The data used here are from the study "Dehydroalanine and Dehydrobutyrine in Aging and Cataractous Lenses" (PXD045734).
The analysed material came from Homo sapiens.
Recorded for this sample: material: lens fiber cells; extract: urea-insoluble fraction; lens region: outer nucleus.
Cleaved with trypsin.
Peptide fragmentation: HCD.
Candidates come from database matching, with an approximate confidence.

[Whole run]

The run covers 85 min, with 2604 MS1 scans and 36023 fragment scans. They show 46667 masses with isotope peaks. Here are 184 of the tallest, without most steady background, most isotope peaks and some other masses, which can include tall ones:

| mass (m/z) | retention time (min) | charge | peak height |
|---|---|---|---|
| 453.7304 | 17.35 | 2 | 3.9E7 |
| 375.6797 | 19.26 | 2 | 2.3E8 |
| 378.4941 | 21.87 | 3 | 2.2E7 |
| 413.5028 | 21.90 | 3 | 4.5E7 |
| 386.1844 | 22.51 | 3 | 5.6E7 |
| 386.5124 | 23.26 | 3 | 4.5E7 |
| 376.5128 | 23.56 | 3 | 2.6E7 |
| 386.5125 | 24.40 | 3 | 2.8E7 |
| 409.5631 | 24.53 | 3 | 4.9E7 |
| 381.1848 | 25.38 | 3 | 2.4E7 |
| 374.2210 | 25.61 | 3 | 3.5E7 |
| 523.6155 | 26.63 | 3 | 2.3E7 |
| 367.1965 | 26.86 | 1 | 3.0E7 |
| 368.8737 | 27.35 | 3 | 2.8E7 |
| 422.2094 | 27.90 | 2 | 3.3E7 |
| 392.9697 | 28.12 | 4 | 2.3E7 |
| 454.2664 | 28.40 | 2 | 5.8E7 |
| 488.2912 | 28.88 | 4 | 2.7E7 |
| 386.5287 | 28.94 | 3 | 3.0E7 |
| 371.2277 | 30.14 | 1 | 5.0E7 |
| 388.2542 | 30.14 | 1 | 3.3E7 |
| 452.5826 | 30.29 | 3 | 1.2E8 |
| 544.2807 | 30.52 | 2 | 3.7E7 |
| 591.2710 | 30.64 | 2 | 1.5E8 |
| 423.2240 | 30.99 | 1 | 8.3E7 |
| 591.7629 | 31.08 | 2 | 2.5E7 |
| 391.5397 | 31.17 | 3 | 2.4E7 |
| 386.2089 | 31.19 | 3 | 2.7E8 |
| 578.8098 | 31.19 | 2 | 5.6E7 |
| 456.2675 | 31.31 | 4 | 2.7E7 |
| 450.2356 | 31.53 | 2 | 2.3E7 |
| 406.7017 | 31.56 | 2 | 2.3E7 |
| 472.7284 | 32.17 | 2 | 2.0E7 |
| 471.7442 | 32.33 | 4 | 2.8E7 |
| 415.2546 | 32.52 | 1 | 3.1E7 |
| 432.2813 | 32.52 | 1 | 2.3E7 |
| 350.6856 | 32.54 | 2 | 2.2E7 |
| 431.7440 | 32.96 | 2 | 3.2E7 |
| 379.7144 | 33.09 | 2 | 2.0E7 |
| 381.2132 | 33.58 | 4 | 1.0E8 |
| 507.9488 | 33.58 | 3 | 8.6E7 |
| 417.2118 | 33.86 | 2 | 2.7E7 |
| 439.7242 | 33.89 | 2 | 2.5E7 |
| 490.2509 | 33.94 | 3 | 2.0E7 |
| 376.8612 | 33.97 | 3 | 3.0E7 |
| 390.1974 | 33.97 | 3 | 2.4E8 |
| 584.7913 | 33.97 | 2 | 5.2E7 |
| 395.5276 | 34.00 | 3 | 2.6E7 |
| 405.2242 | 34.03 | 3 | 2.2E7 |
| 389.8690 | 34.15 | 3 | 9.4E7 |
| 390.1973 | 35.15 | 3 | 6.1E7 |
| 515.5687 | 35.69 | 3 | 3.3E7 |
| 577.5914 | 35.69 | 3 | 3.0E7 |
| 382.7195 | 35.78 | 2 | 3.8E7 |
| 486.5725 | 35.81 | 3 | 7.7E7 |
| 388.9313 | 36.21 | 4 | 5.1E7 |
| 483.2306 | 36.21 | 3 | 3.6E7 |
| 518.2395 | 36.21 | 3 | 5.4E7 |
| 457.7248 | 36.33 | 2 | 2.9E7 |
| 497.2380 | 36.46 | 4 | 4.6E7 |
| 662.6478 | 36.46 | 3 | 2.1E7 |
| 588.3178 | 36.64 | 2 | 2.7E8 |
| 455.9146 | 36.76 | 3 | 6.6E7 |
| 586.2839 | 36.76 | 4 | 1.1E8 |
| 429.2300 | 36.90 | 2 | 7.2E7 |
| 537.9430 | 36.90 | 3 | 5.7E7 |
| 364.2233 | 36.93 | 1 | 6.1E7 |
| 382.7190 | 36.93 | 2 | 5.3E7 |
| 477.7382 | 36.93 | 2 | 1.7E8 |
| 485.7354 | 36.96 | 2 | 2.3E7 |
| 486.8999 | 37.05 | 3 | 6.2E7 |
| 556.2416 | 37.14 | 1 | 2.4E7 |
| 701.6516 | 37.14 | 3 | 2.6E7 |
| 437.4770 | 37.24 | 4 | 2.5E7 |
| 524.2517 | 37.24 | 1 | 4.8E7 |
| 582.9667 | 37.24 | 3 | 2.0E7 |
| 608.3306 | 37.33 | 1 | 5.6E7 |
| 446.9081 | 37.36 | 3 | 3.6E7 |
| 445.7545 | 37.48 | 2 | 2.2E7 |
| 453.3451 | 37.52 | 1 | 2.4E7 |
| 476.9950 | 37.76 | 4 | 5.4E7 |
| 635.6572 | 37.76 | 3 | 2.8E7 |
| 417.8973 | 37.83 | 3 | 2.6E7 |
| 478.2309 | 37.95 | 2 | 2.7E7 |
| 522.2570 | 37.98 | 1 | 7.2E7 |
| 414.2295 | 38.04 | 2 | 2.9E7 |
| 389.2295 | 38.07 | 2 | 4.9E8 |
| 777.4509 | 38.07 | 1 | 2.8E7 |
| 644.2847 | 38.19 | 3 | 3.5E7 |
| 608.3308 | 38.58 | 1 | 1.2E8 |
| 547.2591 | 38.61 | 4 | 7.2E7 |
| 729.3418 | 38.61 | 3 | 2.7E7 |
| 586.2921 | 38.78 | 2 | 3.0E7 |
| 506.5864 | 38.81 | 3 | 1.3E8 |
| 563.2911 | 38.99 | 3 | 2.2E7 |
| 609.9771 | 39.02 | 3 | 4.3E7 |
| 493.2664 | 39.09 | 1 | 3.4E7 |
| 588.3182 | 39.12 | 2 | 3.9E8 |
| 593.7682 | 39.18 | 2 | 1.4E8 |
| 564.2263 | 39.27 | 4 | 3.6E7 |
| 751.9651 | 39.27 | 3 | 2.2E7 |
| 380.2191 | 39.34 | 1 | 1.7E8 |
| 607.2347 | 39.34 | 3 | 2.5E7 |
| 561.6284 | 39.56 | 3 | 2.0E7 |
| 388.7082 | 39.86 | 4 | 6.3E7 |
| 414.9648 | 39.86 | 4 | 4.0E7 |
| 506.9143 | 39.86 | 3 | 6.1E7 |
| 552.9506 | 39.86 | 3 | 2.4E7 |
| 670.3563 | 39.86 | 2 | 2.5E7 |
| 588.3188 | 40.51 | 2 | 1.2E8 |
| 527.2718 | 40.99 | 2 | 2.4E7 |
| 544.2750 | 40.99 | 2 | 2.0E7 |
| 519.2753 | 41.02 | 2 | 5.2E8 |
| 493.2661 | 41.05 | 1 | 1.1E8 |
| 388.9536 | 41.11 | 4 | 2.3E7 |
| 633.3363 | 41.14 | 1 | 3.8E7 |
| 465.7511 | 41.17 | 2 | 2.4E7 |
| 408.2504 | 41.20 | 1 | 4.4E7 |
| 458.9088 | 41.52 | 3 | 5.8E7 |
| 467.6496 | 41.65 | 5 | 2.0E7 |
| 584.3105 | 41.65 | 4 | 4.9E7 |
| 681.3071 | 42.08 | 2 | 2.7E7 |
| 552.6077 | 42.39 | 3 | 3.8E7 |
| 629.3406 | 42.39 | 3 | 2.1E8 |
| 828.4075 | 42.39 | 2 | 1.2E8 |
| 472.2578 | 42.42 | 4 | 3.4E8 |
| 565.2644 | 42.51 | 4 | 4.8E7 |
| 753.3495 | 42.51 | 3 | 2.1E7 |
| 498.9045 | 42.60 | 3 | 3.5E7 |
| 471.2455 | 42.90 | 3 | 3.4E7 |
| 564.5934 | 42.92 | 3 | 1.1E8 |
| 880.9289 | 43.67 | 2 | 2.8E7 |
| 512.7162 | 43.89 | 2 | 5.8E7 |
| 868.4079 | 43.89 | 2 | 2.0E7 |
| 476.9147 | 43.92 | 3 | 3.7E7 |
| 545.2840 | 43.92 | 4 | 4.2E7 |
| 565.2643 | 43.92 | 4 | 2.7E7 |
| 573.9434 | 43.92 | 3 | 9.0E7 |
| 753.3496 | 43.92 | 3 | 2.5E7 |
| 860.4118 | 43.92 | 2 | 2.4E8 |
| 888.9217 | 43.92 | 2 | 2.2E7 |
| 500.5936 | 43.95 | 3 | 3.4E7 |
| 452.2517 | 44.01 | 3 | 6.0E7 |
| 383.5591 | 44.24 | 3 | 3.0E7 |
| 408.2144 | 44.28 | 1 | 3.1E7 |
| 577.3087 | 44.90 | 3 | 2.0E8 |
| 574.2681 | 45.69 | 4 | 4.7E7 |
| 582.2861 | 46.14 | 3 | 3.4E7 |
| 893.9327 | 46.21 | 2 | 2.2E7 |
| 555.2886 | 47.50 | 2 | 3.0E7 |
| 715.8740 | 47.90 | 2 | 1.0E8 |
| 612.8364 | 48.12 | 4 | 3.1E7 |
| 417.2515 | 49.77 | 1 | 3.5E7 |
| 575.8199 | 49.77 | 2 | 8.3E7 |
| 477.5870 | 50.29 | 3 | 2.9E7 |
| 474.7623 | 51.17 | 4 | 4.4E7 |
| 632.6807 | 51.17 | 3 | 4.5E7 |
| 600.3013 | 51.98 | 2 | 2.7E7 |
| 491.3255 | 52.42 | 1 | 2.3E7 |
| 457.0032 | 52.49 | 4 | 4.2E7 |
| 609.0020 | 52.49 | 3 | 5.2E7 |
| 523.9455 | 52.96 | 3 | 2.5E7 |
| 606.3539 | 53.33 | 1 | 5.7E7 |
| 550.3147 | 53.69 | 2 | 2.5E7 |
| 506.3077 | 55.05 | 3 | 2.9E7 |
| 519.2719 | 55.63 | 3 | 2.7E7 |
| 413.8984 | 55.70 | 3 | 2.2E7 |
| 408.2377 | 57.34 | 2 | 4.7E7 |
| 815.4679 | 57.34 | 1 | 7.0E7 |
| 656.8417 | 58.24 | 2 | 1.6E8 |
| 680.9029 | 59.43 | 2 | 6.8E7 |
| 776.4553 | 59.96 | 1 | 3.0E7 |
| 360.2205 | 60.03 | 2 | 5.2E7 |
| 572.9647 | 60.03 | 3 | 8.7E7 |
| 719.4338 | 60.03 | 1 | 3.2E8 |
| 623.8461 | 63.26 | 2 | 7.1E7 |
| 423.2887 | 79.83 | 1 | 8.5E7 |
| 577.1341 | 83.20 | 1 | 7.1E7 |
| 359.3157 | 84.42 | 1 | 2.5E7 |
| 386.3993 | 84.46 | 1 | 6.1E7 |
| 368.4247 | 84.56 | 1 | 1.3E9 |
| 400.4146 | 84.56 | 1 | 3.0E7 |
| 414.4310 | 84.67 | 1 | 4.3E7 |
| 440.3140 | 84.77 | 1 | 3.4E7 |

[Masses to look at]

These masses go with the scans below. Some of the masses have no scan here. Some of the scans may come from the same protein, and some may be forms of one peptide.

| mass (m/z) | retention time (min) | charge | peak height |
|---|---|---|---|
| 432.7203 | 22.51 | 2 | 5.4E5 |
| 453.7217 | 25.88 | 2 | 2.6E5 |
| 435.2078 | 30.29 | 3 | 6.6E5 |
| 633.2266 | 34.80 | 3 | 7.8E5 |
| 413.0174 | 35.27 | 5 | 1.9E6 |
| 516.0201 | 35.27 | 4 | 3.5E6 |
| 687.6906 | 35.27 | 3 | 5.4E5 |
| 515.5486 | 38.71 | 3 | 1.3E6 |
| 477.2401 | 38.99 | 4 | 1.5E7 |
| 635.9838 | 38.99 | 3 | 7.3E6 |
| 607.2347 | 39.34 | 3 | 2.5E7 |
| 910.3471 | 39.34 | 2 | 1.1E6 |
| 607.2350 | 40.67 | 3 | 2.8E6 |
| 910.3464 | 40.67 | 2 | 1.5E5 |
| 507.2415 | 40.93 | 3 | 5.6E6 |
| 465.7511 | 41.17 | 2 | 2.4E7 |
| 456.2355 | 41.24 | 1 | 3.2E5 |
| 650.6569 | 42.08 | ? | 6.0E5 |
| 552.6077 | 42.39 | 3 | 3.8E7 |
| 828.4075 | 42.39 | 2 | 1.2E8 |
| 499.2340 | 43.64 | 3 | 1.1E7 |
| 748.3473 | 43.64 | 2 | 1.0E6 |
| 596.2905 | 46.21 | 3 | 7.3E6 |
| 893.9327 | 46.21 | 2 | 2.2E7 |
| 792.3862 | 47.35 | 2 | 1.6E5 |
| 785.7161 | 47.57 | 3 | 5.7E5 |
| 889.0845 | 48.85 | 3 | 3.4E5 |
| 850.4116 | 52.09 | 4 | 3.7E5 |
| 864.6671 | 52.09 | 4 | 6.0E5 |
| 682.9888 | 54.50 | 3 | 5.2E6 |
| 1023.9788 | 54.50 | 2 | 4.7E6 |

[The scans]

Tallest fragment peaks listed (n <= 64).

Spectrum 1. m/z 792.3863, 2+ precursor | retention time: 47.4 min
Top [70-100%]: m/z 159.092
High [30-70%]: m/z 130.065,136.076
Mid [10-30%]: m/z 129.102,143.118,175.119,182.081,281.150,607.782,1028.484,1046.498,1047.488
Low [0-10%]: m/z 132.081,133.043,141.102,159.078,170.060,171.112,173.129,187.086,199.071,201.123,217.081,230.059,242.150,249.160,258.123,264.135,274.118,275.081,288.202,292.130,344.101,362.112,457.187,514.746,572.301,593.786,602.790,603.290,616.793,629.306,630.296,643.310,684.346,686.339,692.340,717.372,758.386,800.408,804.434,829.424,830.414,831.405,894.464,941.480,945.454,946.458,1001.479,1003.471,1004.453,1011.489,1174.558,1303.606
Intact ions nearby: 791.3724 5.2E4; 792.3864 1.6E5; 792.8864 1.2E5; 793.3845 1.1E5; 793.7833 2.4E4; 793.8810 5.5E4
Assignments: 133.04 -> a1; 136.08 -> immonium Y; 143.12 -> int. AV-CO; 159.08 -> int. GT; 159.09 -> immonium W; 171.11 -> int. AV; 173.13 -> int. SI-CO; 182.08 -> y1; 201.12 -> int. SI; 258.12 -> int. WA; 275.08 -> b2; 281.15 -> y2; 344.10 -> b3-H2O; 362.11 -> b3; 457.19 -> b4-H2O; 514.75 -> b10-H2O++; 603.29 -> b5; 607.78 -> b11-H2O++; 616.79 -> b11++; 643.31 -> b12-H2O++; 684.35 -> b6-H2O; 831.41 -> b7; 945.45 -> b9; 946.46 -> b9 13C; 1028.48 -> b10-H2O; 1046.50 -> b10; 1303.61 -> b12
Possible peptides:
1. C(cam)NSIKVEGGTWAVY (confidence 99%)

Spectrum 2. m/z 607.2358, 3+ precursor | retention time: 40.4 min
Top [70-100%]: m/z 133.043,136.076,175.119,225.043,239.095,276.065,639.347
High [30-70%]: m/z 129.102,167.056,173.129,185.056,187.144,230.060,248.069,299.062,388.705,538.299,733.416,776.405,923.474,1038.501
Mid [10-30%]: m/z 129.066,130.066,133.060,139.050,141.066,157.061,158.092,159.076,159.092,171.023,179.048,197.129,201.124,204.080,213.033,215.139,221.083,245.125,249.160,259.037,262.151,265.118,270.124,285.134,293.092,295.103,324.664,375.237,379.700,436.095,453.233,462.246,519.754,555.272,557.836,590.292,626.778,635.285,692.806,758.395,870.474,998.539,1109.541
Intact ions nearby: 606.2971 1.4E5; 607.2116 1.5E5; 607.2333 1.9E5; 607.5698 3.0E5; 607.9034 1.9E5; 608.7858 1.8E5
Assignments: 133.04 -> a1; 136.08 -> immonium Y; 158.09 -> y1-NH3; 173.13 -> int. LS-CO; 175.12 -> y1; 201.12 -> int. LS; 245.13 -> y2-NH3; 248.07 -> a2; 262.15 -> y2; 265.12 -> int. TY; 276.07 -> b2; 285.13 -> int. FH; 375.24 -> y3; 379.70 -> y6-H2O++; 388.71 -> y6++; 436.10 -> b3; 453.23 -> y7-H2O++; 519.75 -> y8++; 538.30 -> y4; 555.27 -> y9++; 626.78 -> y10-NH3++; 635.29 -> y10++; 639.35 -> y5; 692.81 -> y11++; 758.40 -> y6-H2O; 776.41 -> y6; 923.47 -> y7; 1038.50 -> y8; 1109.54 -> y9
Possible peptides:
1. C(cam)DC(cam)DC(cam)ADFHTYLSR (confidence 99%)

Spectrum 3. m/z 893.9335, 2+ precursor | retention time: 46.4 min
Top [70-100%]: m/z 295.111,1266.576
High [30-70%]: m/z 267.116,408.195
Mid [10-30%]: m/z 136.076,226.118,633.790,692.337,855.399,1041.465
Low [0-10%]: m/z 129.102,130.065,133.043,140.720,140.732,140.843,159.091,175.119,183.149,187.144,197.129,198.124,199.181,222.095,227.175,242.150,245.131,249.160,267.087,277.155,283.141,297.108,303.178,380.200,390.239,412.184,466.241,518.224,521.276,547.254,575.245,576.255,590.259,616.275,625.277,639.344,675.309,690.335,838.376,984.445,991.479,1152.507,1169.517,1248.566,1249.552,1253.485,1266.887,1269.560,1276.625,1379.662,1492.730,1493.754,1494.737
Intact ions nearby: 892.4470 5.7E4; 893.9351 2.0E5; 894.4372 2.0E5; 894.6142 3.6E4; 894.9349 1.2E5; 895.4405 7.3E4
Assignments: 136.08 -> immonium Y; 175.12 -> y1; 198.12 -> int. PQ-CO; 199.18 -> int. IL-CO; 226.12 -> int. PQ; 227.18 -> int. IL; 249.16 -> int. YI-CO; 267.12 -> a2; 277.16 -> int. YI; 283.14 -> int. PQG; 295.11 -> b2; 303.18 -> y2; 380.20 -> a3; 390.24 -> int. YIL; 408.20 -> b3; 412.18 -> int. PQGE; 466.24 -> y3; 518.22 -> int. PEYQ; 521.28 -> b4; 575.25 -> int. PQGEY; 576.26 -> y9-H2O++; 625.28 -> y10-NH3++; 633.79 -> y10++; 675.31 -> y5-NH3; 690.34 -> y11++; 692.34 -> y5; 838.38 -> y6-NH3; 855.40 -> y6; 984.45 -> y7; 1041.47 -> y8; 1169.52 -> y9; 1248.57 -> y10-H2O; 1249.55 -> y10-NH3; 1266.58 -> y10; 1379.66 -> y11
Possible peptides:
1. MYILPQGEYPEYQR (confidence 99%)

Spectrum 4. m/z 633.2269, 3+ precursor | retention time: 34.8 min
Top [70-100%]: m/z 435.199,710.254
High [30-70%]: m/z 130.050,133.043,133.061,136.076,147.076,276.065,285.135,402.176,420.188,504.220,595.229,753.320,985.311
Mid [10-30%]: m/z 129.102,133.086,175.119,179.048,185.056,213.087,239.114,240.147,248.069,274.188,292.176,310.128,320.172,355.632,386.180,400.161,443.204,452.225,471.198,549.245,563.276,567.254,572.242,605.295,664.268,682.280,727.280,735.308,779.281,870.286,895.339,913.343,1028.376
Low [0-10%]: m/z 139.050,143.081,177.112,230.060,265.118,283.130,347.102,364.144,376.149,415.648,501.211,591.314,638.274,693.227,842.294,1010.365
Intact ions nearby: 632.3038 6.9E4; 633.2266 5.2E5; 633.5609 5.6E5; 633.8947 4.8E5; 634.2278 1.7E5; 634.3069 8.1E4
Assignments: 133.04 -> immonium C(cam); 136.08 -> immonium Y; 239.11 -> int. HT; 248.07 -> int. DC(cam)-CO; 265.12 -> y2-H2O; 276.07 -> int. DC(cam); 283.13 -> y2; 285.14 -> int. FH; 292.18 -> a2; 320.17 -> b2; 347.10 -> int. DC(cam)A; 355.63 -> b5++; 386.18 -> int. FHT; 400.16 -> int. DFH; 402.18 -> y3-H2O; 420.19 -> y3; 435.20 -> b3; 471.20 -> int. ADFH; 501.21 -> int. DFHT; 549.25 -> y4-H2O; 567.25 -> y4; 595.23 -> b4; 664.27 -> y5-H2O; 682.28 -> y5; 693.23 -> b5-NH3; 710.25 -> b5; 735.31 -> y6-H2O; 753.32 -> y6; 842.29 -> a6; 870.29 -> b6; 895.34 -> y7-H2O; 913.34 -> y7; 985.31 -> b7; 1010.37 -> y8-H2O; 1028.38 -> y8
Possible peptides:
1. RYDC(cam)DC(cam)DC(cam)ADFHTY (confidence 99%)

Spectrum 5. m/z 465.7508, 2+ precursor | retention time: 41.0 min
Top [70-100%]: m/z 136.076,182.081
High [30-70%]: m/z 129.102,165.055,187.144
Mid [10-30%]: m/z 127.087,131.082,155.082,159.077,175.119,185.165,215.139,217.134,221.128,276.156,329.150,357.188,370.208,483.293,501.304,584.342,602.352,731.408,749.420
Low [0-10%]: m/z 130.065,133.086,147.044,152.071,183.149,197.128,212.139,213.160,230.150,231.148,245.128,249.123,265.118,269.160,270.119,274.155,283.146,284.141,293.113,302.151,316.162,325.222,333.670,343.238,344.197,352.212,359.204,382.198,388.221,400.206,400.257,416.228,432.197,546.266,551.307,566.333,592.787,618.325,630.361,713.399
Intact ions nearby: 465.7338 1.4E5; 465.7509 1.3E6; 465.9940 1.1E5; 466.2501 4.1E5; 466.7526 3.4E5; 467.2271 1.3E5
Assignments: 131.08 -> a2; 136.08 -> immonium Y; 159.08 -> b2; 182.08 -> y1; 329.15 -> y2; 370.21 -> b4-H2O; 388.22 -> b4; 400.26 -> int. GTKI; 483.29 -> b5-H2O; 501.30 -> b5; 584.34 -> b6-H2O; 602.35 -> b6; 731.41 -> b7-H2O; 749.42 -> b7
Possible peptides:
1. TGTKITFY (confidence 98%)

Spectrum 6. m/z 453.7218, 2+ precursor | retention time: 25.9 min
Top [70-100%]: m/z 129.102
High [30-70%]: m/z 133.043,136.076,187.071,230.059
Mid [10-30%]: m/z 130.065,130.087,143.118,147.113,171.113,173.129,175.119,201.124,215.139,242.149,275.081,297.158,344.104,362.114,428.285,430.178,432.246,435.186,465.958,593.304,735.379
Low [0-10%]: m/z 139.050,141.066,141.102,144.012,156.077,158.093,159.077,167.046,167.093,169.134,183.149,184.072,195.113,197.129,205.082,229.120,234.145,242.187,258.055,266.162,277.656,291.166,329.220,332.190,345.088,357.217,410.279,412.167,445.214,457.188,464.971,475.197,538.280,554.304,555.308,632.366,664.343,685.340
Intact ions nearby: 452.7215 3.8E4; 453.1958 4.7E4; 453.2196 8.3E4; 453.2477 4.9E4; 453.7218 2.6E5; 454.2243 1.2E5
Assignments: 133.04 -> a1; 187.07 -> y2-H2O; 205.08 -> y2; 258.06 -> b2-NH3; 275.08 -> b2; 329.22 -> int. SIK; 344.10 -> b3-H2O; 345.09 -> b3-NH3; 357.22 -> int. KVE; 362.11 -> b3; 428.29 -> int. SIKV; 432.25 -> y4; 457.19 -> b4-H2O; 475.20 -> b4; 632.37 -> y6; 685.34 -> b6-NH3
Possible peptides:
1. C(cam)NSIKVEG (confidence 90%)

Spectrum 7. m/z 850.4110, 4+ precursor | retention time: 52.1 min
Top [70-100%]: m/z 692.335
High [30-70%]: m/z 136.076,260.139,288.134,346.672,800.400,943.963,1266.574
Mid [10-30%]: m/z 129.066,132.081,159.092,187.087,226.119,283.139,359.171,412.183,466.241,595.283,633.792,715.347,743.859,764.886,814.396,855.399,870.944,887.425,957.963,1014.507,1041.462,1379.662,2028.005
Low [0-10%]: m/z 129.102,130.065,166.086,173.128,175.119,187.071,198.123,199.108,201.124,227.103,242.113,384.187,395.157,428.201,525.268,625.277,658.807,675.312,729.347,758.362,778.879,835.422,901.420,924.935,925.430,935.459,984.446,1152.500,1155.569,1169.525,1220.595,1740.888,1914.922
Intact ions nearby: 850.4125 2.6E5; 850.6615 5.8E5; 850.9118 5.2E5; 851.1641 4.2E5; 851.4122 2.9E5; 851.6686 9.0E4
Against scan 3, this peptide measures about 1611.76 Da heavier. The peaks in common include that scan's y5, y6, y7, y8, y9, y10, y10++ and y11.
Assignments: 129.07 -> int. AG; 136.08 -> immonium Y; 159.09 -> immonium W; 175.12 -> y1; 187.07 -> int. GE; 198.12 -> int. PQ-CO; 199.11 -> int. PE-CO; 226.12 -> int. PQ; 227.10 -> int. PE; 260.14 -> int. TW-CO; 283.14 -> int. PQG; 288.13 -> int. TW; 346.67 -> y5++; 359.17 -> int. TWA; 412.18 -> int. PQGE; 428.20 -> y6++; 466.24 -> y3; 595.28 -> y4; 625.28 -> y10-NH3++; 633.79 -> y10++; 675.31 -> y5-NH3; 692.34 -> y5; 855.40 -> y6; 984.45 -> y7; 1041.46 -> y8; 1152.50 -> y9-NH3; 1169.53 -> y9; 1266.57 -> y10; 1379.66 -> y11
Possible peptides:
1. GTWAVYERPNFAGYMYILPQGEYPEYQR (confidence 90%)

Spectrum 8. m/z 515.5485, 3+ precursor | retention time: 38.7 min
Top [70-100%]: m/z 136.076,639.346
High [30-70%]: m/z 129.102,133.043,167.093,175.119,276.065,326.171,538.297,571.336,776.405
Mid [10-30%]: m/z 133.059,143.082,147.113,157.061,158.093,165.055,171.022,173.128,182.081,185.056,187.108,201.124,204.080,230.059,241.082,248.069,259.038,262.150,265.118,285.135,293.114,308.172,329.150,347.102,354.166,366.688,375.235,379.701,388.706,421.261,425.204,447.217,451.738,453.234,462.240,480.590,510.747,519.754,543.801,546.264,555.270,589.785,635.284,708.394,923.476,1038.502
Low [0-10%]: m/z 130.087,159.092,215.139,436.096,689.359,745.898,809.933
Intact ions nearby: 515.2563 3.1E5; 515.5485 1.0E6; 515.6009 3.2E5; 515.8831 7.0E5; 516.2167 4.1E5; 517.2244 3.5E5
Relative to scan 2, this peptide measures about 275.06 Da lighter. The peaks in common include scan 2's y5, y6, y6++, y7, y8, y8++, y9++ and y10++.
Assignments: 133.04 -> a1; 136.08 -> immonium Y; 158.09 -> y1-NH3; 173.13 -> int. LS-CO; 175.12 -> y1; 201.12 -> int. LS; 248.07 -> a2; 262.15 -> y2; 265.12 -> int. TY; 276.07 -> b2; 285.14 -> int. FH; 347.10 -> int. DC(cam)A; 375.24 -> y3; 379.70 -> y6-H2O++; 388.71 -> y6++; 436.10 -> b3; 453.23 -> y7-H2O++; 462.24 -> y7++; 510.75 -> y8-H2O++; 519.75 -> y8++; 538.30 -> y4; 546.26 -> y9-H2O++; 555.27 -> y9++; 635.28 -> y10++; 639.35 -> y5; 776.41 -> y6; 923.48 -> y7; 1038.50 -> y8
Possible peptides:
1. C(cam)DC(cam)ADFHTYLSR (confidence 99%)

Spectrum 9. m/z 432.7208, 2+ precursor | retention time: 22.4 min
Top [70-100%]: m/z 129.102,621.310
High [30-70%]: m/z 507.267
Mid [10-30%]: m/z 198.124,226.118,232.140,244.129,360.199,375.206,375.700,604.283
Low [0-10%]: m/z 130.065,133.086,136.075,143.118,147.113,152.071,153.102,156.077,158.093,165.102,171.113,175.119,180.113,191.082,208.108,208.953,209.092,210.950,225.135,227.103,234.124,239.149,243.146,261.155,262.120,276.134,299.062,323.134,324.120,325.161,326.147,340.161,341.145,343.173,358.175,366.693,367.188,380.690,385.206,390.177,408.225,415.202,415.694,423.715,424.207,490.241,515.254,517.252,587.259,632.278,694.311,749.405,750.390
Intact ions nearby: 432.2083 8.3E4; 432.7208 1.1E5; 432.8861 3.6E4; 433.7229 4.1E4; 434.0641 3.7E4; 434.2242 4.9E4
Assignments: 158.09 -> y1-NH3; 175.12 -> y1; 226.12 -> b2-H2O; 227.10 -> b2-NH3; 232.14 -> y2; 234.12 -> int. NF-CO; 243.15 -> int. KN; 244.13 -> b2; 262.12 -> int. NF; 276.13 -> int. FQ; 340.16 -> b3-H2O; 341.15 -> b3-NH3; 343.17 -> y3-NH3; 358.18 -> b3; 360.20 -> y3; 366.69 -> y6-NH3++; 375.21 -> y6++; 390.18 -> int. NFQ; 423.72 -> precursor-H2O++; 424.21 -> precursor-NH3++; 490.24 -> y4-NH3; 507.27 -> y4; 604.28 -> y5-NH3; 621.31 -> y5; 749.41 -> y6
Possible peptides:
1. DKNFQGR (confidence 99%)

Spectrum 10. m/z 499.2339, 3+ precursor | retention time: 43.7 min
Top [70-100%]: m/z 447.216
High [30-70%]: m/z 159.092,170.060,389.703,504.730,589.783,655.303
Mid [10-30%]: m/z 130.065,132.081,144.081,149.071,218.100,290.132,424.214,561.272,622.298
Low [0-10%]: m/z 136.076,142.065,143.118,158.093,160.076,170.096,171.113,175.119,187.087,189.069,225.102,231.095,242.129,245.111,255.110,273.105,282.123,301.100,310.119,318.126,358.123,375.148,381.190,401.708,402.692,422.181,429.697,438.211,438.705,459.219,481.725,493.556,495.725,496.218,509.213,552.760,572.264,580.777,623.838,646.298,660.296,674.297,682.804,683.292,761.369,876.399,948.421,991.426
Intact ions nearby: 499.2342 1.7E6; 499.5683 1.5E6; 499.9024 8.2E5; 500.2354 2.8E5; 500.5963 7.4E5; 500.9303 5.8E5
Assignments: 143.12 -> int. GL-CO; 158.09 -> y1-NH3; 159.09 -> immonium W; 171.11 -> int. GL; 175.12 -> y1; 189.07 -> int. MG; 255.11 -> y4++; 290.13 -> a2; 318.13 -> b2; 375.15 -> b3; 381.19 -> y6-NH3++; 389.70 -> y6++; 422.18 -> y3; 438.21 -> y7-H2O++; 438.71 -> y7-NH3++; 447.22 -> y7++; 493.56 -> precursor-NH3+++; 495.73 -> y8-H2O++; 496.22 -> y8-NH3++; 504.73 -> y8++; 509.21 -> y4; 552.76 -> y9-NH3++; 561.27 -> y9++; 572.26 -> b10-H2O++; 580.78 -> y10-H2O++; 589.78 -> y10++; 622.30 -> y5; 646.30 -> y11-H2O++; 655.30 -> y11++; 761.37 -> y6-NH3; 876.40 -> y7-NH3; 991.43 -> y8-NH3
Possible peptides:
1. WMGLN(deam)DRLSSC(cam)R (confidence 99%)

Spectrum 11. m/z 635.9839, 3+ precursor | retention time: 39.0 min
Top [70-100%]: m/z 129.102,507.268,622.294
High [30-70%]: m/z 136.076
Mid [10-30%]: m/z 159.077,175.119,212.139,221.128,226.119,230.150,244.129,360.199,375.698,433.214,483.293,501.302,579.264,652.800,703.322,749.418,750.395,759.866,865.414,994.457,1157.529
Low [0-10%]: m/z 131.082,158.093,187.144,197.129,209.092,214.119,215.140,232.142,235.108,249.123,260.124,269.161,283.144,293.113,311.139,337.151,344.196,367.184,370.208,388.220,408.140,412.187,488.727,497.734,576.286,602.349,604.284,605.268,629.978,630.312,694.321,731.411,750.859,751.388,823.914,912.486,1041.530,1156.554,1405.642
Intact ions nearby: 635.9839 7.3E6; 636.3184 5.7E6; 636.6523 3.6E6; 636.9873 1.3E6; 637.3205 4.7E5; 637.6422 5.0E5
Relative to scan 5, the neutral mass is about 975.44 Da heavier. The peaks in common include that scan's b2, b4, b5, b6 and b7. Shifted by that mass: scan 5's y1 to 1157.53 (y9 here).
Assignments: 131.08 -> a2; 136.08 -> immonium Y; 158.09 -> y1-NH3; 159.08 -> b2; 175.12 -> y1; 187.14 -> int. IT-CO; 197.13 -> int. IT-H2O; 212.14 -> int. TK-H2O; 215.14 -> int. IT; 221.13 -> int. TF-CO; 230.15 -> int. TK; 232.14 -> y2; 244.13 -> int. DK; 249.12 -> int. TF; 260.12 -> b3; 283.14 -> int. FY-CO; 293.11 -> int. YE; 311.14 -> int. FY; 360.20 -> y3; 367.18 -> y6-NH3++; 370.21 -> b4-H2O; 375.70 -> y6++; 388.22 -> b4; 408.14 -> int. YED; 412.19 -> int. TFY; 433.21 -> y7++; 483.29 -> b5-H2O; 488.73 -> y8-H2O++; 497.73 -> y8++; 501.30 -> b5; 507.27 -> y4; 579.26 -> y9++; 602.35 -> b6; 605.27 -> y5-NH3; 622.29 -> y5; 629.98 -> precursor-H2O+++; 630.31 -> precursor-NH3+++; 652.80 -> y10++; 694.32 -> y11-H2O++; 703.32 -> y11++; 731.41 -> b7-H2O; 749.42 -> b7; 750.40 -> y6; 750.86 -> y12-H2O++; 759.87 -> y12++; 823.91 -> y13++; 865.41 -> y7; 912.49 -> b8; 994.46 -> y8; 1041.53 -> b9; 1156.55 -> b10; 1157.53 -> y9; 1405.64 -> y11
Possible peptides:
1. TGTKITFYEDKN(deam)FQGR (confidence 99%)

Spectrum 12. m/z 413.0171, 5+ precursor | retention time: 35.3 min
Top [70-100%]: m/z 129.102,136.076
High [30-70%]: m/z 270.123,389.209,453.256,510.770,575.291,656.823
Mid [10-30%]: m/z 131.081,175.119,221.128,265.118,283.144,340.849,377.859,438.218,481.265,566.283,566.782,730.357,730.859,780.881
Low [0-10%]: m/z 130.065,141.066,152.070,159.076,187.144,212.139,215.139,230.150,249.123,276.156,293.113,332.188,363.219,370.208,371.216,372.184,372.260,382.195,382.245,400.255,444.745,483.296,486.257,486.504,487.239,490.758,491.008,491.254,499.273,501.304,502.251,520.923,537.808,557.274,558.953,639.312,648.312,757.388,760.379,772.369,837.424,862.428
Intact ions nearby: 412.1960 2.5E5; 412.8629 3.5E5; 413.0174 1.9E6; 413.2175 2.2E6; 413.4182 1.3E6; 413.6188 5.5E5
Relative to scan 11, the neutral mass is about 155.12 Da heavier. The peaks in common include that scan's b2, b5 and y1. Moved by the same mass, divided by the ion's charge: scan 11's y6++ to 453.26 (y7++ here), y7++ to 510.77 (y8++ here), y8++ to 575.29 (y9++ here), y9++ to 656.82 (y10++ here), y10++ to 730.36 (y11++ here).
Assignments: 131.08 -> a2; 136.08 -> immonium Y; 141.07 -> b2-H2O; 159.08 -> b2; 175.12 -> y1; 187.14 -> int. IT-CO; 212.14 -> int. TK-H2O; 215.14 -> int. IT; 221.13 -> int. TF-CO; 230.15 -> int. TK; 249.12 -> int. TF; 265.12 -> int. YE-CO; 293.11 -> int. YE; 332.19 -> y5++; 340.85 -> y8+++; 370.21 -> b4-H2O; 371.22 -> y3-NH3; 389.21 -> y6++; 400.26 -> int. GTKI; 438.22 -> y10+++; 444.75 -> y7-NH3++; 453.26 -> y7++; 483.30 -> b5-H2O; 487.24 -> y11+++; 499.27 -> y4-NH3; 501.30 -> b5; 510.77 -> y8++; 520.92 -> y12+++; 566.28 -> y9-H2O++; 566.78 -> y9-NH3++; 575.29 -> y9++; 648.31 -> y10-NH3++; 656.82 -> y10++; 730.36 -> y11++; 730.86 -> y11++ 13C; 760.38 -> y6-NH3; 772.37 -> y12-NH3++; 780.88 -> y12++
Possible peptides:
1. TGTKITFYEDKNFQGRR (confidence 99%)

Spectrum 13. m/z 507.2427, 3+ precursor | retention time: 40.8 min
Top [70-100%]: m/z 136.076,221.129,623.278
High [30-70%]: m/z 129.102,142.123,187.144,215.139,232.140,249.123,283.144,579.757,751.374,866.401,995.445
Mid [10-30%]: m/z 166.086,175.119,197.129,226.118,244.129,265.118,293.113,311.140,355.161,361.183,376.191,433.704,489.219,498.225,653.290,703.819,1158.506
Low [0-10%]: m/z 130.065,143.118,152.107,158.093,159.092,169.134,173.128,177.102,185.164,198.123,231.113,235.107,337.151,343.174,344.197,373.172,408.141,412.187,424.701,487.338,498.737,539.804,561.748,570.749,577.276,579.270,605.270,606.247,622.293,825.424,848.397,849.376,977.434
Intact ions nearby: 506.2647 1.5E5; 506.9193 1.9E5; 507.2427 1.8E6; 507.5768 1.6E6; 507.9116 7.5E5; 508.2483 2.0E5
Assignments: 136.08 -> immonium Y; 158.09 -> y1-NH3; 175.12 -> y1; 187.14 -> a2; 197.13 -> b2-H2O; 215.14 -> b2; 221.13 -> int. TF-CO; 231.11 -> int. TF-H2O; 232.14 -> y2; 244.13 -> int. DK; 249.12 -> int. TF; 265.12 -> int. YE-CO; 283.14 -> int. FY-CO; 293.11 -> int. YE; 311.14 -> int. FY; 343.17 -> y3-H2O; 344.20 -> b3-H2O; 355.16 -> int. EDK-H2O; 361.18 -> y3; 373.17 -> int. EDK; 376.19 -> y6++; 408.14 -> int. YED; 412.19 -> int. TFY; 424.70 -> y7-H2O++; 433.70 -> y7++; 489.22 -> y8-H2O++; 498.23 -> y8++; 570.75 -> y9-H2O++; 579.76 -> y9++; 606.25 -> y5-NH3; 623.28 -> y5; 653.29 -> y10++; 703.82 -> y11++; 751.37 -> y6; 848.40 -> y7-H2O; 849.38 -> y7-NH3; 866.40 -> y7; 977.43 -> y8-H2O; 995.45 -> y8; 1158.51 -> y9
Possible peptides:
1. ITFYEDKN(deam)FQ(deam)GR (confidence 95%)

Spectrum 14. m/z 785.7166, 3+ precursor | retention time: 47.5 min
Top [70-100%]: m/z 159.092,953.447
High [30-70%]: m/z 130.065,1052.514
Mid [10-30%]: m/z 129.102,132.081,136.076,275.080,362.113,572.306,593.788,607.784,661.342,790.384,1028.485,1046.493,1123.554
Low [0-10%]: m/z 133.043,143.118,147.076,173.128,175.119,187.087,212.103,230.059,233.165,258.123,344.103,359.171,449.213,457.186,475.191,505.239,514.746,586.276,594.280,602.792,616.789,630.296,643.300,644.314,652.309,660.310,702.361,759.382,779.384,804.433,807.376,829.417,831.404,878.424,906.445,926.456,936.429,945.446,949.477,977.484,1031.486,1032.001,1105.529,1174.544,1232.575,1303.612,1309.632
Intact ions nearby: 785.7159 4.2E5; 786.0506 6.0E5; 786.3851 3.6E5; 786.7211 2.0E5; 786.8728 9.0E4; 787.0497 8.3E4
Against scan 1, the neutral mass is about 771.37 Da heavier. The peaks in common include scan 1's b2, b3, b7, b9, b10, b11++ and b12. Shifted by that mass: scan 1's y1 to 953.45 (y8 here), y2 to 1052.51 (y9 here).
Assignments: 133.04 -> a1; 136.08 -> immonium Y; 147.08 -> y2; 159.09 -> immonium W; 212.10 -> int. PN; 258.12 -> int. WA; 275.08 -> b2; 344.10 -> b3-H2O; 359.17 -> int. TWA; 362.11 -> b3; 449.21 -> int. YER; 457.19 -> b4-H2O; 505.24 -> y5; 514.75 -> b10-H2O++; 607.78 -> b11-H2O++; 616.79 -> b11++; 643.30 -> b12-H2O++; 644.31 -> y6-NH3; 652.31 -> b12++; 661.34 -> y6; 702.36 -> b6; 790.38 -> y7; 831.40 -> b7; 936.43 -> y8-NH3; 945.45 -> b9; 953.45 -> y8; 1028.49 -> b10-H2O; 1031.49 -> b18++; 1046.49 -> b10; 1052.51 -> y9; 1123.55 -> y10; 1232.58 -> b11; 1303.61 -> b12; 1309.63 -> y11
Possible peptides:
1. C(cam)NSIKVEGGTWAVYERPNFAG (confidence 99%)

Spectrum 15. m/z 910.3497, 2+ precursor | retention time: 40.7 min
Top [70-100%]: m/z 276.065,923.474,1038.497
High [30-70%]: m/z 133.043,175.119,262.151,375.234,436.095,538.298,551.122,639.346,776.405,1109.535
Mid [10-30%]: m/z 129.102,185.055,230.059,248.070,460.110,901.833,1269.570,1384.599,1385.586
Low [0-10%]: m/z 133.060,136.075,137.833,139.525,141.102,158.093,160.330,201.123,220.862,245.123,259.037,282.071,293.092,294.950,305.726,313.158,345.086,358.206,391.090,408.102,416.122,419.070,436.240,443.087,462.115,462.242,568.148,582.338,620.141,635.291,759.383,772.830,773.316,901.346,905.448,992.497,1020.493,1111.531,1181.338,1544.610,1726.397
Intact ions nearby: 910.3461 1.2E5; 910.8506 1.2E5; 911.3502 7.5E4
The same neutral mass as scan 2, at another charge and at about the same time. The peaks in common include that scan's y3, y4, y5, y6, y7, y8, y9 and y10++.
Assignments: 133.04 -> a1; 136.08 -> immonium Y; 158.09 -> y1-NH3; 175.12 -> y1; 201.12 -> int. LS; 245.12 -> y2-NH3; 248.07 -> a2; 262.15 -> y2; 276.07 -> b2; 358.21 -> y3-NH3; 375.23 -> y3; 391.09 -> int. DC(cam)D; 408.10 -> a3; 436.10 -> b3; 462.24 -> y7++; 538.30 -> y4; 551.12 -> b4; 635.29 -> y10++; 639.35 -> y5; 759.38 -> y6-NH3; 776.41 -> y6; 901.35 -> precursor-H2O++; 901.83 -> precursor-NH3++; 923.47 -> y7; 1020.49 -> y8-H2O; 1038.50 -> y8; 1109.54 -> y9; 1181.34 -> b9; 1269.57 -> y10; 1384.60 -> y11; 1544.61 -> y12
Possible peptides:
1. C(cam)DC(cam)DC(cam)ADFHTYLSR (confidence 99%)

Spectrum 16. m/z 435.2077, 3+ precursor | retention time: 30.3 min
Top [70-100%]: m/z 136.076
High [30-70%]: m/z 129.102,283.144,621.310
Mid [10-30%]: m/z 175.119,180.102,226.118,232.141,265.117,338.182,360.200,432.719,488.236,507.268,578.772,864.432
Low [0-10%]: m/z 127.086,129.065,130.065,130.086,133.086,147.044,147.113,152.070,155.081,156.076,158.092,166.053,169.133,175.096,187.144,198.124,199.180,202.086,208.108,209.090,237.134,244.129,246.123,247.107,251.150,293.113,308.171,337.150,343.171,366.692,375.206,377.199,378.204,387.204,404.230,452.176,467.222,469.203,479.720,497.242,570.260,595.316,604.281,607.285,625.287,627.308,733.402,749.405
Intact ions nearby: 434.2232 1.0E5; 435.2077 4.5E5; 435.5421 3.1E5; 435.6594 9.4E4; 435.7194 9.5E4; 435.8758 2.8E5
Relative to scan 9, the neutral mass is about 439.17 Da heavier. The peaks in common include scan 9's y1, y2, y3, y4, y5, y6 and y6++.
Assignments: 136.08 -> immonium Y; 158.09 -> y1-NH3; 175.12 -> y1; 232.14 -> y2; 244.13 -> int. DK; 265.12 -> int. YE-CO; 283.14 -> a2; 293.11 -> int. YE; 343.17 -> y3-NH3; 360.20 -> y3; 366.69 -> y6-NH3++; 375.21 -> y6++; 432.72 -> y7++; 488.24 -> y8-H2O++; 497.24 -> y8++; 507.27 -> y4; 570.26 -> y9-NH3++; 578.77 -> y9++; 604.28 -> y5-NH3; 621.31 -> y5; 749.41 -> y6; 864.43 -> y7
Possible peptides:
1. FYEDKNFQGR (confidence 99%)

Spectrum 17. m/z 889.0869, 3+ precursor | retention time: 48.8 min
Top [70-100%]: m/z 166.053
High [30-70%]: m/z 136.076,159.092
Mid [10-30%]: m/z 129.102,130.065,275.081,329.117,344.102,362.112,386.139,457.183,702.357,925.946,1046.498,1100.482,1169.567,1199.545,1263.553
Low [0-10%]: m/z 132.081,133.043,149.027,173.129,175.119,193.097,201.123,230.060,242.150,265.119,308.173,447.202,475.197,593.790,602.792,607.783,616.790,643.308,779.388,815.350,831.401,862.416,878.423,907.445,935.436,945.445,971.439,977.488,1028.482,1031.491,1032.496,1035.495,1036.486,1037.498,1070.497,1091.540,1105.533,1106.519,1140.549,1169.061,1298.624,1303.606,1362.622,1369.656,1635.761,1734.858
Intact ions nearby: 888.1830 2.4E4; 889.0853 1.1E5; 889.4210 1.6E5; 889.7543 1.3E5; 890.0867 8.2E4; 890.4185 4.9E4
Compared with scan 14, the neutral mass is about 310.11 Da heavier. The peaks in common include scan 14's b3, b6, b7, b9, b10, b11++, b12 and b18++. Shifted by that mass: scan 14's y2 to 457.18 (y4 here), y5 to 815.35 (y7 here), y6 to 971.44 (y8 here), y7 to 1100.48 (y9 here), y8 to 1263.55 (y10 here).
Assignments: 133.04 -> a1; 136.08 -> immonium Y; 159.09 -> immonium W; 166.05 -> y1; 173.13 -> int. SI-CO; 201.12 -> int. SI; 265.12 -> y2-CH4SO; 275.08 -> b2; 329.12 -> y2; 344.10 -> b3-H2O; 362.11 -> b3; 386.14 -> y3; 447.20 -> a4; 457.18 -> y4; 475.20 -> b4; 607.78 -> b11-H2O++; 616.79 -> b11++; 643.31 -> b12-H2O++; 702.36 -> b6; 815.35 -> y7; 831.40 -> b7; 907.45 -> y8-CH4SO; 925.95 -> b16++; 945.45 -> b9; 971.44 -> y8; 1028.48 -> b10-H2O; 1031.49 -> b18++; 1036.49 -> y9-CH4SO; 1037.50 -> y9-CH4SO 13C; 1046.50 -> b10; 1100.48 -> y9; 1140.55 -> b20++; 1169.06 -> b21++; 1169.57 -> b21++ 13C; 1199.55 -> y10-CH4SO; 1263.55 -> y10; 1298.62 -> y11-CH4SO; 1303.61 -> b12; 1362.62 -> y11; 1369.66 -> y12-CH4SO
Possible peptides:
1. C(cam)NSIKVEGGTWAVYERPNFAGYM(ox) (confidence 99%)

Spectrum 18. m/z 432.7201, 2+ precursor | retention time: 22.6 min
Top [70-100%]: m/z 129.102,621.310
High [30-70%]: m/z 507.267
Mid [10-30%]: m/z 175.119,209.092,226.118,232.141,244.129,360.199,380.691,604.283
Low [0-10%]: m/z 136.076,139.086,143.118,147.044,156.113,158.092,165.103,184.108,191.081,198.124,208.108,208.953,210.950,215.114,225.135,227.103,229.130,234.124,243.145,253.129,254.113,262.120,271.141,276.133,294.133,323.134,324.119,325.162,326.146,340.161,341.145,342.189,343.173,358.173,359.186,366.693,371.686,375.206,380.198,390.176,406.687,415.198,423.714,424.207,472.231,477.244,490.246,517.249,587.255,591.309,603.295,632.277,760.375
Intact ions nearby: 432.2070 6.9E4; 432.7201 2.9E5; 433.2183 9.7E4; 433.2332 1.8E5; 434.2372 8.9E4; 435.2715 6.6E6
The same precursor as scan 9 and at about the same time. Recurring here: scan 9's b2, b3, y1, y2, y3, y4, y5 and y6++.
Assignments: 158.09 -> y1-NH3; 175.12 -> y1; 215.11 -> y2-NH3; 226.12 -> b2-H2O; 227.10 -> b2-NH3; 232.14 -> y2; 234.12 -> int. NF-CO; 243.15 -> int. KN; 244.13 -> b2; 262.12 -> int. NF; 276.13 -> int. FQ; 340.16 -> b3-H2O; 341.15 -> b3-NH3; 342.19 -> y3-H2O; 343.17 -> y3-NH3; 358.17 -> b3; 360.20 -> y3; 366.69 -> y6-NH3++; 375.21 -> y6++; 390.18 -> int. NFQ; 423.71 -> precursor-H2O++; 424.21 -> precursor-NH3++; 490.25 -> y4-NH3; 507.27 -> y4; 604.28 -> y5-NH3; 621.31 -> y5
Possible peptides:
1. DKNFQGR (confidence 99%)

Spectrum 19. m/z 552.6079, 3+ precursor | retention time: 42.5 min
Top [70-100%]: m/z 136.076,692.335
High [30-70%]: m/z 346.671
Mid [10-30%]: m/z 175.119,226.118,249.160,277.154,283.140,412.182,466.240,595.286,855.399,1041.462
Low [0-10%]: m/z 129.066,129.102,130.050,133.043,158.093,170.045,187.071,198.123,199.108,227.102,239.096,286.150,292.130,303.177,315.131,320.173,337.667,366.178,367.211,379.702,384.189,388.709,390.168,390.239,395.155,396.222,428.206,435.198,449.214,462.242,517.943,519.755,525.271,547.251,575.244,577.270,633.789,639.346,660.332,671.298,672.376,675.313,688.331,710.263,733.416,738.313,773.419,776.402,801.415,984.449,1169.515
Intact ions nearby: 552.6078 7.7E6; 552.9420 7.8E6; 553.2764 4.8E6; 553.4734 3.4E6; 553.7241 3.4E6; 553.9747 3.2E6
Relative to scan 3, the neutral mass is about 131.05 Da lighter. Recurring here: scan 3's y2, y3, y5, y6, y7, y8, y9 and y10++.
Assignments: 136.08 -> immonium Y; 158.09 -> y1-NH3; 175.12 -> y1; 187.07 -> int. GE; 198.12 -> int. PQ-CO; 199.11 -> int. PE-CO; 226.12 -> int. PQ; 227.10 -> int. PE; 249.16 -> a2; 277.15 -> b2; 283.14 -> int. PQG; 286.15 -> y2-NH3; 292.13 -> int. YQ; 303.18 -> y2; 315.13 -> int. QGE; 337.67 -> y5-H2O++; 346.67 -> y5++; 390.17 -> int. EYP; 390.24 -> b3; 396.22 -> int. LPQG; 412.18 -> int. PQGE; 428.21 -> y6++; 449.21 -> y3-NH3; 466.24 -> y3; 575.24 -> int. PQGEY; 577.27 -> y4-H2O; 595.29 -> y4; 633.79 -> y10++; 672.38 -> b6; 675.31 -> y5-NH3; 692.34 -> y5; 773.42 -> a7; 801.42 -> b7; 855.40 -> y6; 984.45 -> y7; 1041.46 -> y8; 1169.52 -> y9
Possible peptides:
1. YILPQGEYPEYQR (confidence 99%)

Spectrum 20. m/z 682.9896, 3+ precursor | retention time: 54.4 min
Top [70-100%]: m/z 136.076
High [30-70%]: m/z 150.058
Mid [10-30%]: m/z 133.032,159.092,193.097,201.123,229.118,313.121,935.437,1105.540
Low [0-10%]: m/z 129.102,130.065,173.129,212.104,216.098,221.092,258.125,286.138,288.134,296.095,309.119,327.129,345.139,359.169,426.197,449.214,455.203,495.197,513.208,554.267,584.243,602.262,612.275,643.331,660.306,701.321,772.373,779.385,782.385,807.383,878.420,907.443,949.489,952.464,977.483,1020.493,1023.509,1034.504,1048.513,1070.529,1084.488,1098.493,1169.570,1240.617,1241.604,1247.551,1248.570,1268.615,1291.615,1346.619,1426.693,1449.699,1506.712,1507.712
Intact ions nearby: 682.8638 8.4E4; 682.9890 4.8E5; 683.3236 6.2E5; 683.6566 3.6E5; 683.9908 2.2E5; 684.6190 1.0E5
Assignments: 136.08 -> immonium Y; 150.06 -> y1; 159.09 -> immonium W; 193.10 -> int. GY-CO; 201.12 -> a2; 212.10 -> int. PN; 216.10 -> int. GGT; 221.09 -> int. GY; 229.12 -> b2; 258.13 -> int. WA; 286.14 -> b3; 288.13 -> int. TW; 313.12 -> y2; 345.14 -> int. EGGT; 359.17 -> int. TWA; 426.20 -> b5-H2O; 449.21 -> int. YER; 612.28 -> b6-H2O; 701.32 -> b7; 782.39 -> b8-H2O; 1084.49 -> y9; 1247.55 -> y10; 1346.62 -> y11
Possible peptides:
1. VEGGTWAVYERPNFAGYM (confidence 90%)

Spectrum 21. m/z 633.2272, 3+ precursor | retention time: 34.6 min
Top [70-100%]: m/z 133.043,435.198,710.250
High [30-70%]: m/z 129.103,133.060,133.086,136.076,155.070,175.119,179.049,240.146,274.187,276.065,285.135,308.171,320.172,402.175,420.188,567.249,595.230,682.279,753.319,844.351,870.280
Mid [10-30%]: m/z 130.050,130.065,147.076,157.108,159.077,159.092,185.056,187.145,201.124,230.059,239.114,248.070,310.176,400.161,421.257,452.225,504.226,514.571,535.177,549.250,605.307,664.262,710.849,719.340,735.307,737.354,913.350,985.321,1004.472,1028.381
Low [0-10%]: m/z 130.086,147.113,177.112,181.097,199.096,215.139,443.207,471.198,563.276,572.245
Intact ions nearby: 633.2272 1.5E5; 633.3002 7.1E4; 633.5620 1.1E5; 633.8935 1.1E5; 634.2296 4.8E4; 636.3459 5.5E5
Same precursor as scan 4 and at about the same time. Recurring here: scan 4's b6, b7, y3, y4, y5, y6, y7 and y8.
Assignments: 133.04 -> immonium C(cam); 136.08 -> immonium Y; 320.17 -> b2; 400.16 -> int. DFH; 402.18 -> y3-H2O; 420.19 -> y3; 435.20 -> b3; 471.20 -> int. ADFH; 549.25 -> y4-H2O; 567.25 -> y4; 595.23 -> b4; 664.26 -> y5-H2O; 682.28 -> y5; 710.25 -> b5; 735.31 -> y6-H2O; 753.32 -> y6; 870.28 -> b6; 913.35 -> y7; 985.32 -> b7; 1028.38 -> y8
Possible peptides:
1. RYDC(cam)DC(cam)DC(cam)ADFHTY (confidence 99%)

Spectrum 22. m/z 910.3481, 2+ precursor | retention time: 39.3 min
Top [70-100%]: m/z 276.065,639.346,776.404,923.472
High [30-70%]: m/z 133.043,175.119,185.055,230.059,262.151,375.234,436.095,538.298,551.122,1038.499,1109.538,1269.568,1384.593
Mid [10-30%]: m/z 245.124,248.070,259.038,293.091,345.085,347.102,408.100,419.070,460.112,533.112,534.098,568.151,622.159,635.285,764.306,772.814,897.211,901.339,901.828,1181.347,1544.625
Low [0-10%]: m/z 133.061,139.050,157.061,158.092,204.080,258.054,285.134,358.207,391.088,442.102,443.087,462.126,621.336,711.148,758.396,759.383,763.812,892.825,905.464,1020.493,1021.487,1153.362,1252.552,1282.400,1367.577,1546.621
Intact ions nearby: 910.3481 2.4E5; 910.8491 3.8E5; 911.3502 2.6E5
The same precursor as scan 15. The peaks in common include scan 15's y6, y7, y8, y9, y10, y10++, y11 and y12.
Assignments: 133.04 -> a1; 158.09 -> y1-NH3; 175.12 -> y1; 245.12 -> y2-NH3; 248.07 -> a2; 258.05 -> b2-H2O; 262.15 -> y2; 276.07 -> b2; 285.13 -> int. FH; 347.10 -> int. DC(cam)A; 358.21 -> y3-NH3; 375.23 -> y3; 391.09 -> int. DC(cam)D; 408.10 -> a3; 436.10 -> b3; 462.13 -> int. DC(cam)AD; 533.11 -> b4-H2O; 538.30 -> y4; 551.12 -> b4; 621.34 -> y5-H2O; 635.29 -> y10++; 639.35 -> y5; 711.15 -> b5; 758.40 -> y6-H2O; 759.38 -> y6-NH3; 763.81 -> y12-H2O++; 764.31 -> y12-NH3++; 772.81 -> y12++; 776.40 -> y6; 897.21 -> b7; 901.34 -> precursor-H2O++; 901.83 -> precursor-NH3++; 905.46 -> y7-H2O; 923.47 -> y7; 1020.49 -> y8-H2O; 1038.50 -> y8; 1109.54 -> y9; 1181.35 -> b9; 1269.57 -> y10; 1282.40 -> b10; 1367.58 -> y11-NH3; 1384.59 -> y11; 1544.63 -> y12
Possible peptides:
1. C(cam)DC(cam)DC(cam)ADFHTYLSR (confidence 99%)

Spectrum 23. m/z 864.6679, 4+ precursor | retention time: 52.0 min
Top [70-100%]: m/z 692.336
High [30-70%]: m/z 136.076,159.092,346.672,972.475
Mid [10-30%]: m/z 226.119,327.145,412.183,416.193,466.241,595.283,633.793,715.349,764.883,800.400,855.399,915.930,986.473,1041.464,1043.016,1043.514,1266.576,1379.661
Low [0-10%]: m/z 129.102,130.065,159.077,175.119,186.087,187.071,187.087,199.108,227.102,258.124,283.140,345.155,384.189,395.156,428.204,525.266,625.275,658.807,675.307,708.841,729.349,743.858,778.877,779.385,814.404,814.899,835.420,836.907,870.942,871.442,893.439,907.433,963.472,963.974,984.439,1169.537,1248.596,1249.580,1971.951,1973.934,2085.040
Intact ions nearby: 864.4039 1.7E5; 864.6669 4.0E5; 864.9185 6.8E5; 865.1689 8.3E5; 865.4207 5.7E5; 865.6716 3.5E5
Relative to scan 7, the neutral mass is about 57.03 Da heavier. The two peak together, so the shorter may have broken off the longer in the ion source. Shared peaks include that scan's y5++, y6, y6++, y7, y8, y10, y10++ and y11.
Assignments: 136.08 -> immonium Y; 159.08 -> int. GT; 159.09 -> immonium W; 175.12 -> y1; 186.09 -> int. QG; 187.07 -> int. GE; 199.11 -> int. PE-CO; 226.12 -> int. PQ; 227.10 -> int. PE; 258.12 -> int. WA; 283.14 -> int. PQG; 327.15 -> int. GTW-H2O; 345.16 -> int. GTW; 346.67 -> y5++; 412.18 -> int. PQGE; 416.19 -> int. GTWA; 428.20 -> y6++; 466.24 -> y3; 595.28 -> y4; 625.28 -> y10-NH3++; 633.79 -> y10++; 675.31 -> y5-NH3; 692.34 -> y5; 855.40 -> y6; 984.44 -> y7; 1041.46 -> y8; 1266.58 -> y10; 1379.66 -> y11
Possible peptides:
1. GGTWAVYERPNFAGYMYILPQGEYPEYQR (confidence 90%)

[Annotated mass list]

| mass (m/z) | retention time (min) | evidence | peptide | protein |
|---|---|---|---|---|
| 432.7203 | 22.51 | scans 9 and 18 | DKNFQGR | CRYGS |
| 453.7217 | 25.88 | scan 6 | C(cam)NSIKVEG | CRYGS |
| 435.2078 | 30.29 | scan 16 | FYEDKNFQGR | CRYGS |
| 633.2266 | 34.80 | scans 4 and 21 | RYDC(cam)DC(cam)DC(cam)ADFHTY | CRYGS |
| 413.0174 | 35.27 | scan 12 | TGTKITFYEDKNFQGRR | CRYGS |
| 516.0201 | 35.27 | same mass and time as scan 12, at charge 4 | TGTKITFYEDKNFQGRR | CRYGS |
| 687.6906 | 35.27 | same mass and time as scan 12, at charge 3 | TGTKITFYEDKNFQGRR | CRYGS |
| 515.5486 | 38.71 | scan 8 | C(cam)DC(cam)ADFHTYLSR | CRYGS |
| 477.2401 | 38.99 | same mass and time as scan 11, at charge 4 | TGTKITFYEDKN(deam)FQGR | CRYGS |
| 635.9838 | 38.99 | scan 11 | TGTKITFYEDKN(deam)FQGR | CRYGS |
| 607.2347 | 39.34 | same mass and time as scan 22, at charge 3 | C(cam)DC(cam)DC(cam)ADFHTYLSR | CRYGS |
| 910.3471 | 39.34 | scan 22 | C(cam)DC(cam)DC(cam)ADFHTYLSR | CRYGS |
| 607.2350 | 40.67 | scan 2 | C(cam)DC(cam)DC(cam)ADFHTYLSR | CRYGS |
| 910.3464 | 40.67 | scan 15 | C(cam)DC(cam)DC(cam)ADFHTYLSR | CRYGS |
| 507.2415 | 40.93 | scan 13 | ITFYEDKN(deam)FQ(deam)GR | CRYGS |
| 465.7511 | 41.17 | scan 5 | TGTKITFY | CRYGS |
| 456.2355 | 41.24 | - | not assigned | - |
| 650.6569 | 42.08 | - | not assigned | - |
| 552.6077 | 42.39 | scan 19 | YILPQGEYPEYQR | CRYGS |
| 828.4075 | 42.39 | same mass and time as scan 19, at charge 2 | YILPQGEYPEYQR | CRYGS |
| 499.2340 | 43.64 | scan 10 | WMGLN(deam)DRLSSC(cam)R | CRYGS |
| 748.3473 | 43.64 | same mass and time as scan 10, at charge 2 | WMGLN(deam)DRLSSC(cam)R | CRYGS |
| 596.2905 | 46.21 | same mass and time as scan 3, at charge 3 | MYILPQGEYPEYQR | CRYGS |
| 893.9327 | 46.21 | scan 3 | MYILPQGEYPEYQR | CRYGS |
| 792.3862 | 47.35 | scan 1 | C(cam)NSIKVEGGTWAVY | CRYGS |
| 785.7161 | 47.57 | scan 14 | C(cam)NSIKVEGGTWAVYERPNFAG | CRYGS |
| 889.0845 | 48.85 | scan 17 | C(cam)NSIKVEGGTWAVYERPNFAGYM(ox) | CRYGS |
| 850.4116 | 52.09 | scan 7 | GTWAVYERPNFAGYMYILPQGEYPEYQR | CRYGS |
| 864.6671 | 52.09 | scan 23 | GGTWAVYERPNFAGYMYILPQGEYPEYQR | CRYGS |
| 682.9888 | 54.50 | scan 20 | VEGGTWAVYERPNFAGYM | CRYGS |
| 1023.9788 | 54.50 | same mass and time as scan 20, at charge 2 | VEGGTWAVYERPNFAGYM | CRYGS |

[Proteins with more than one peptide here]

- Scans 1, 2, 3, 4, 5, 6, 7, 8, 9, 10, 11, 12, 13, 14, 15, 16, 17, 18, 19, 20, 21, 22 and 23: 19 peptides of Gamma-crystallin S (CRYGS, P22914). These scans cover residues 4-84 of its 178 residues.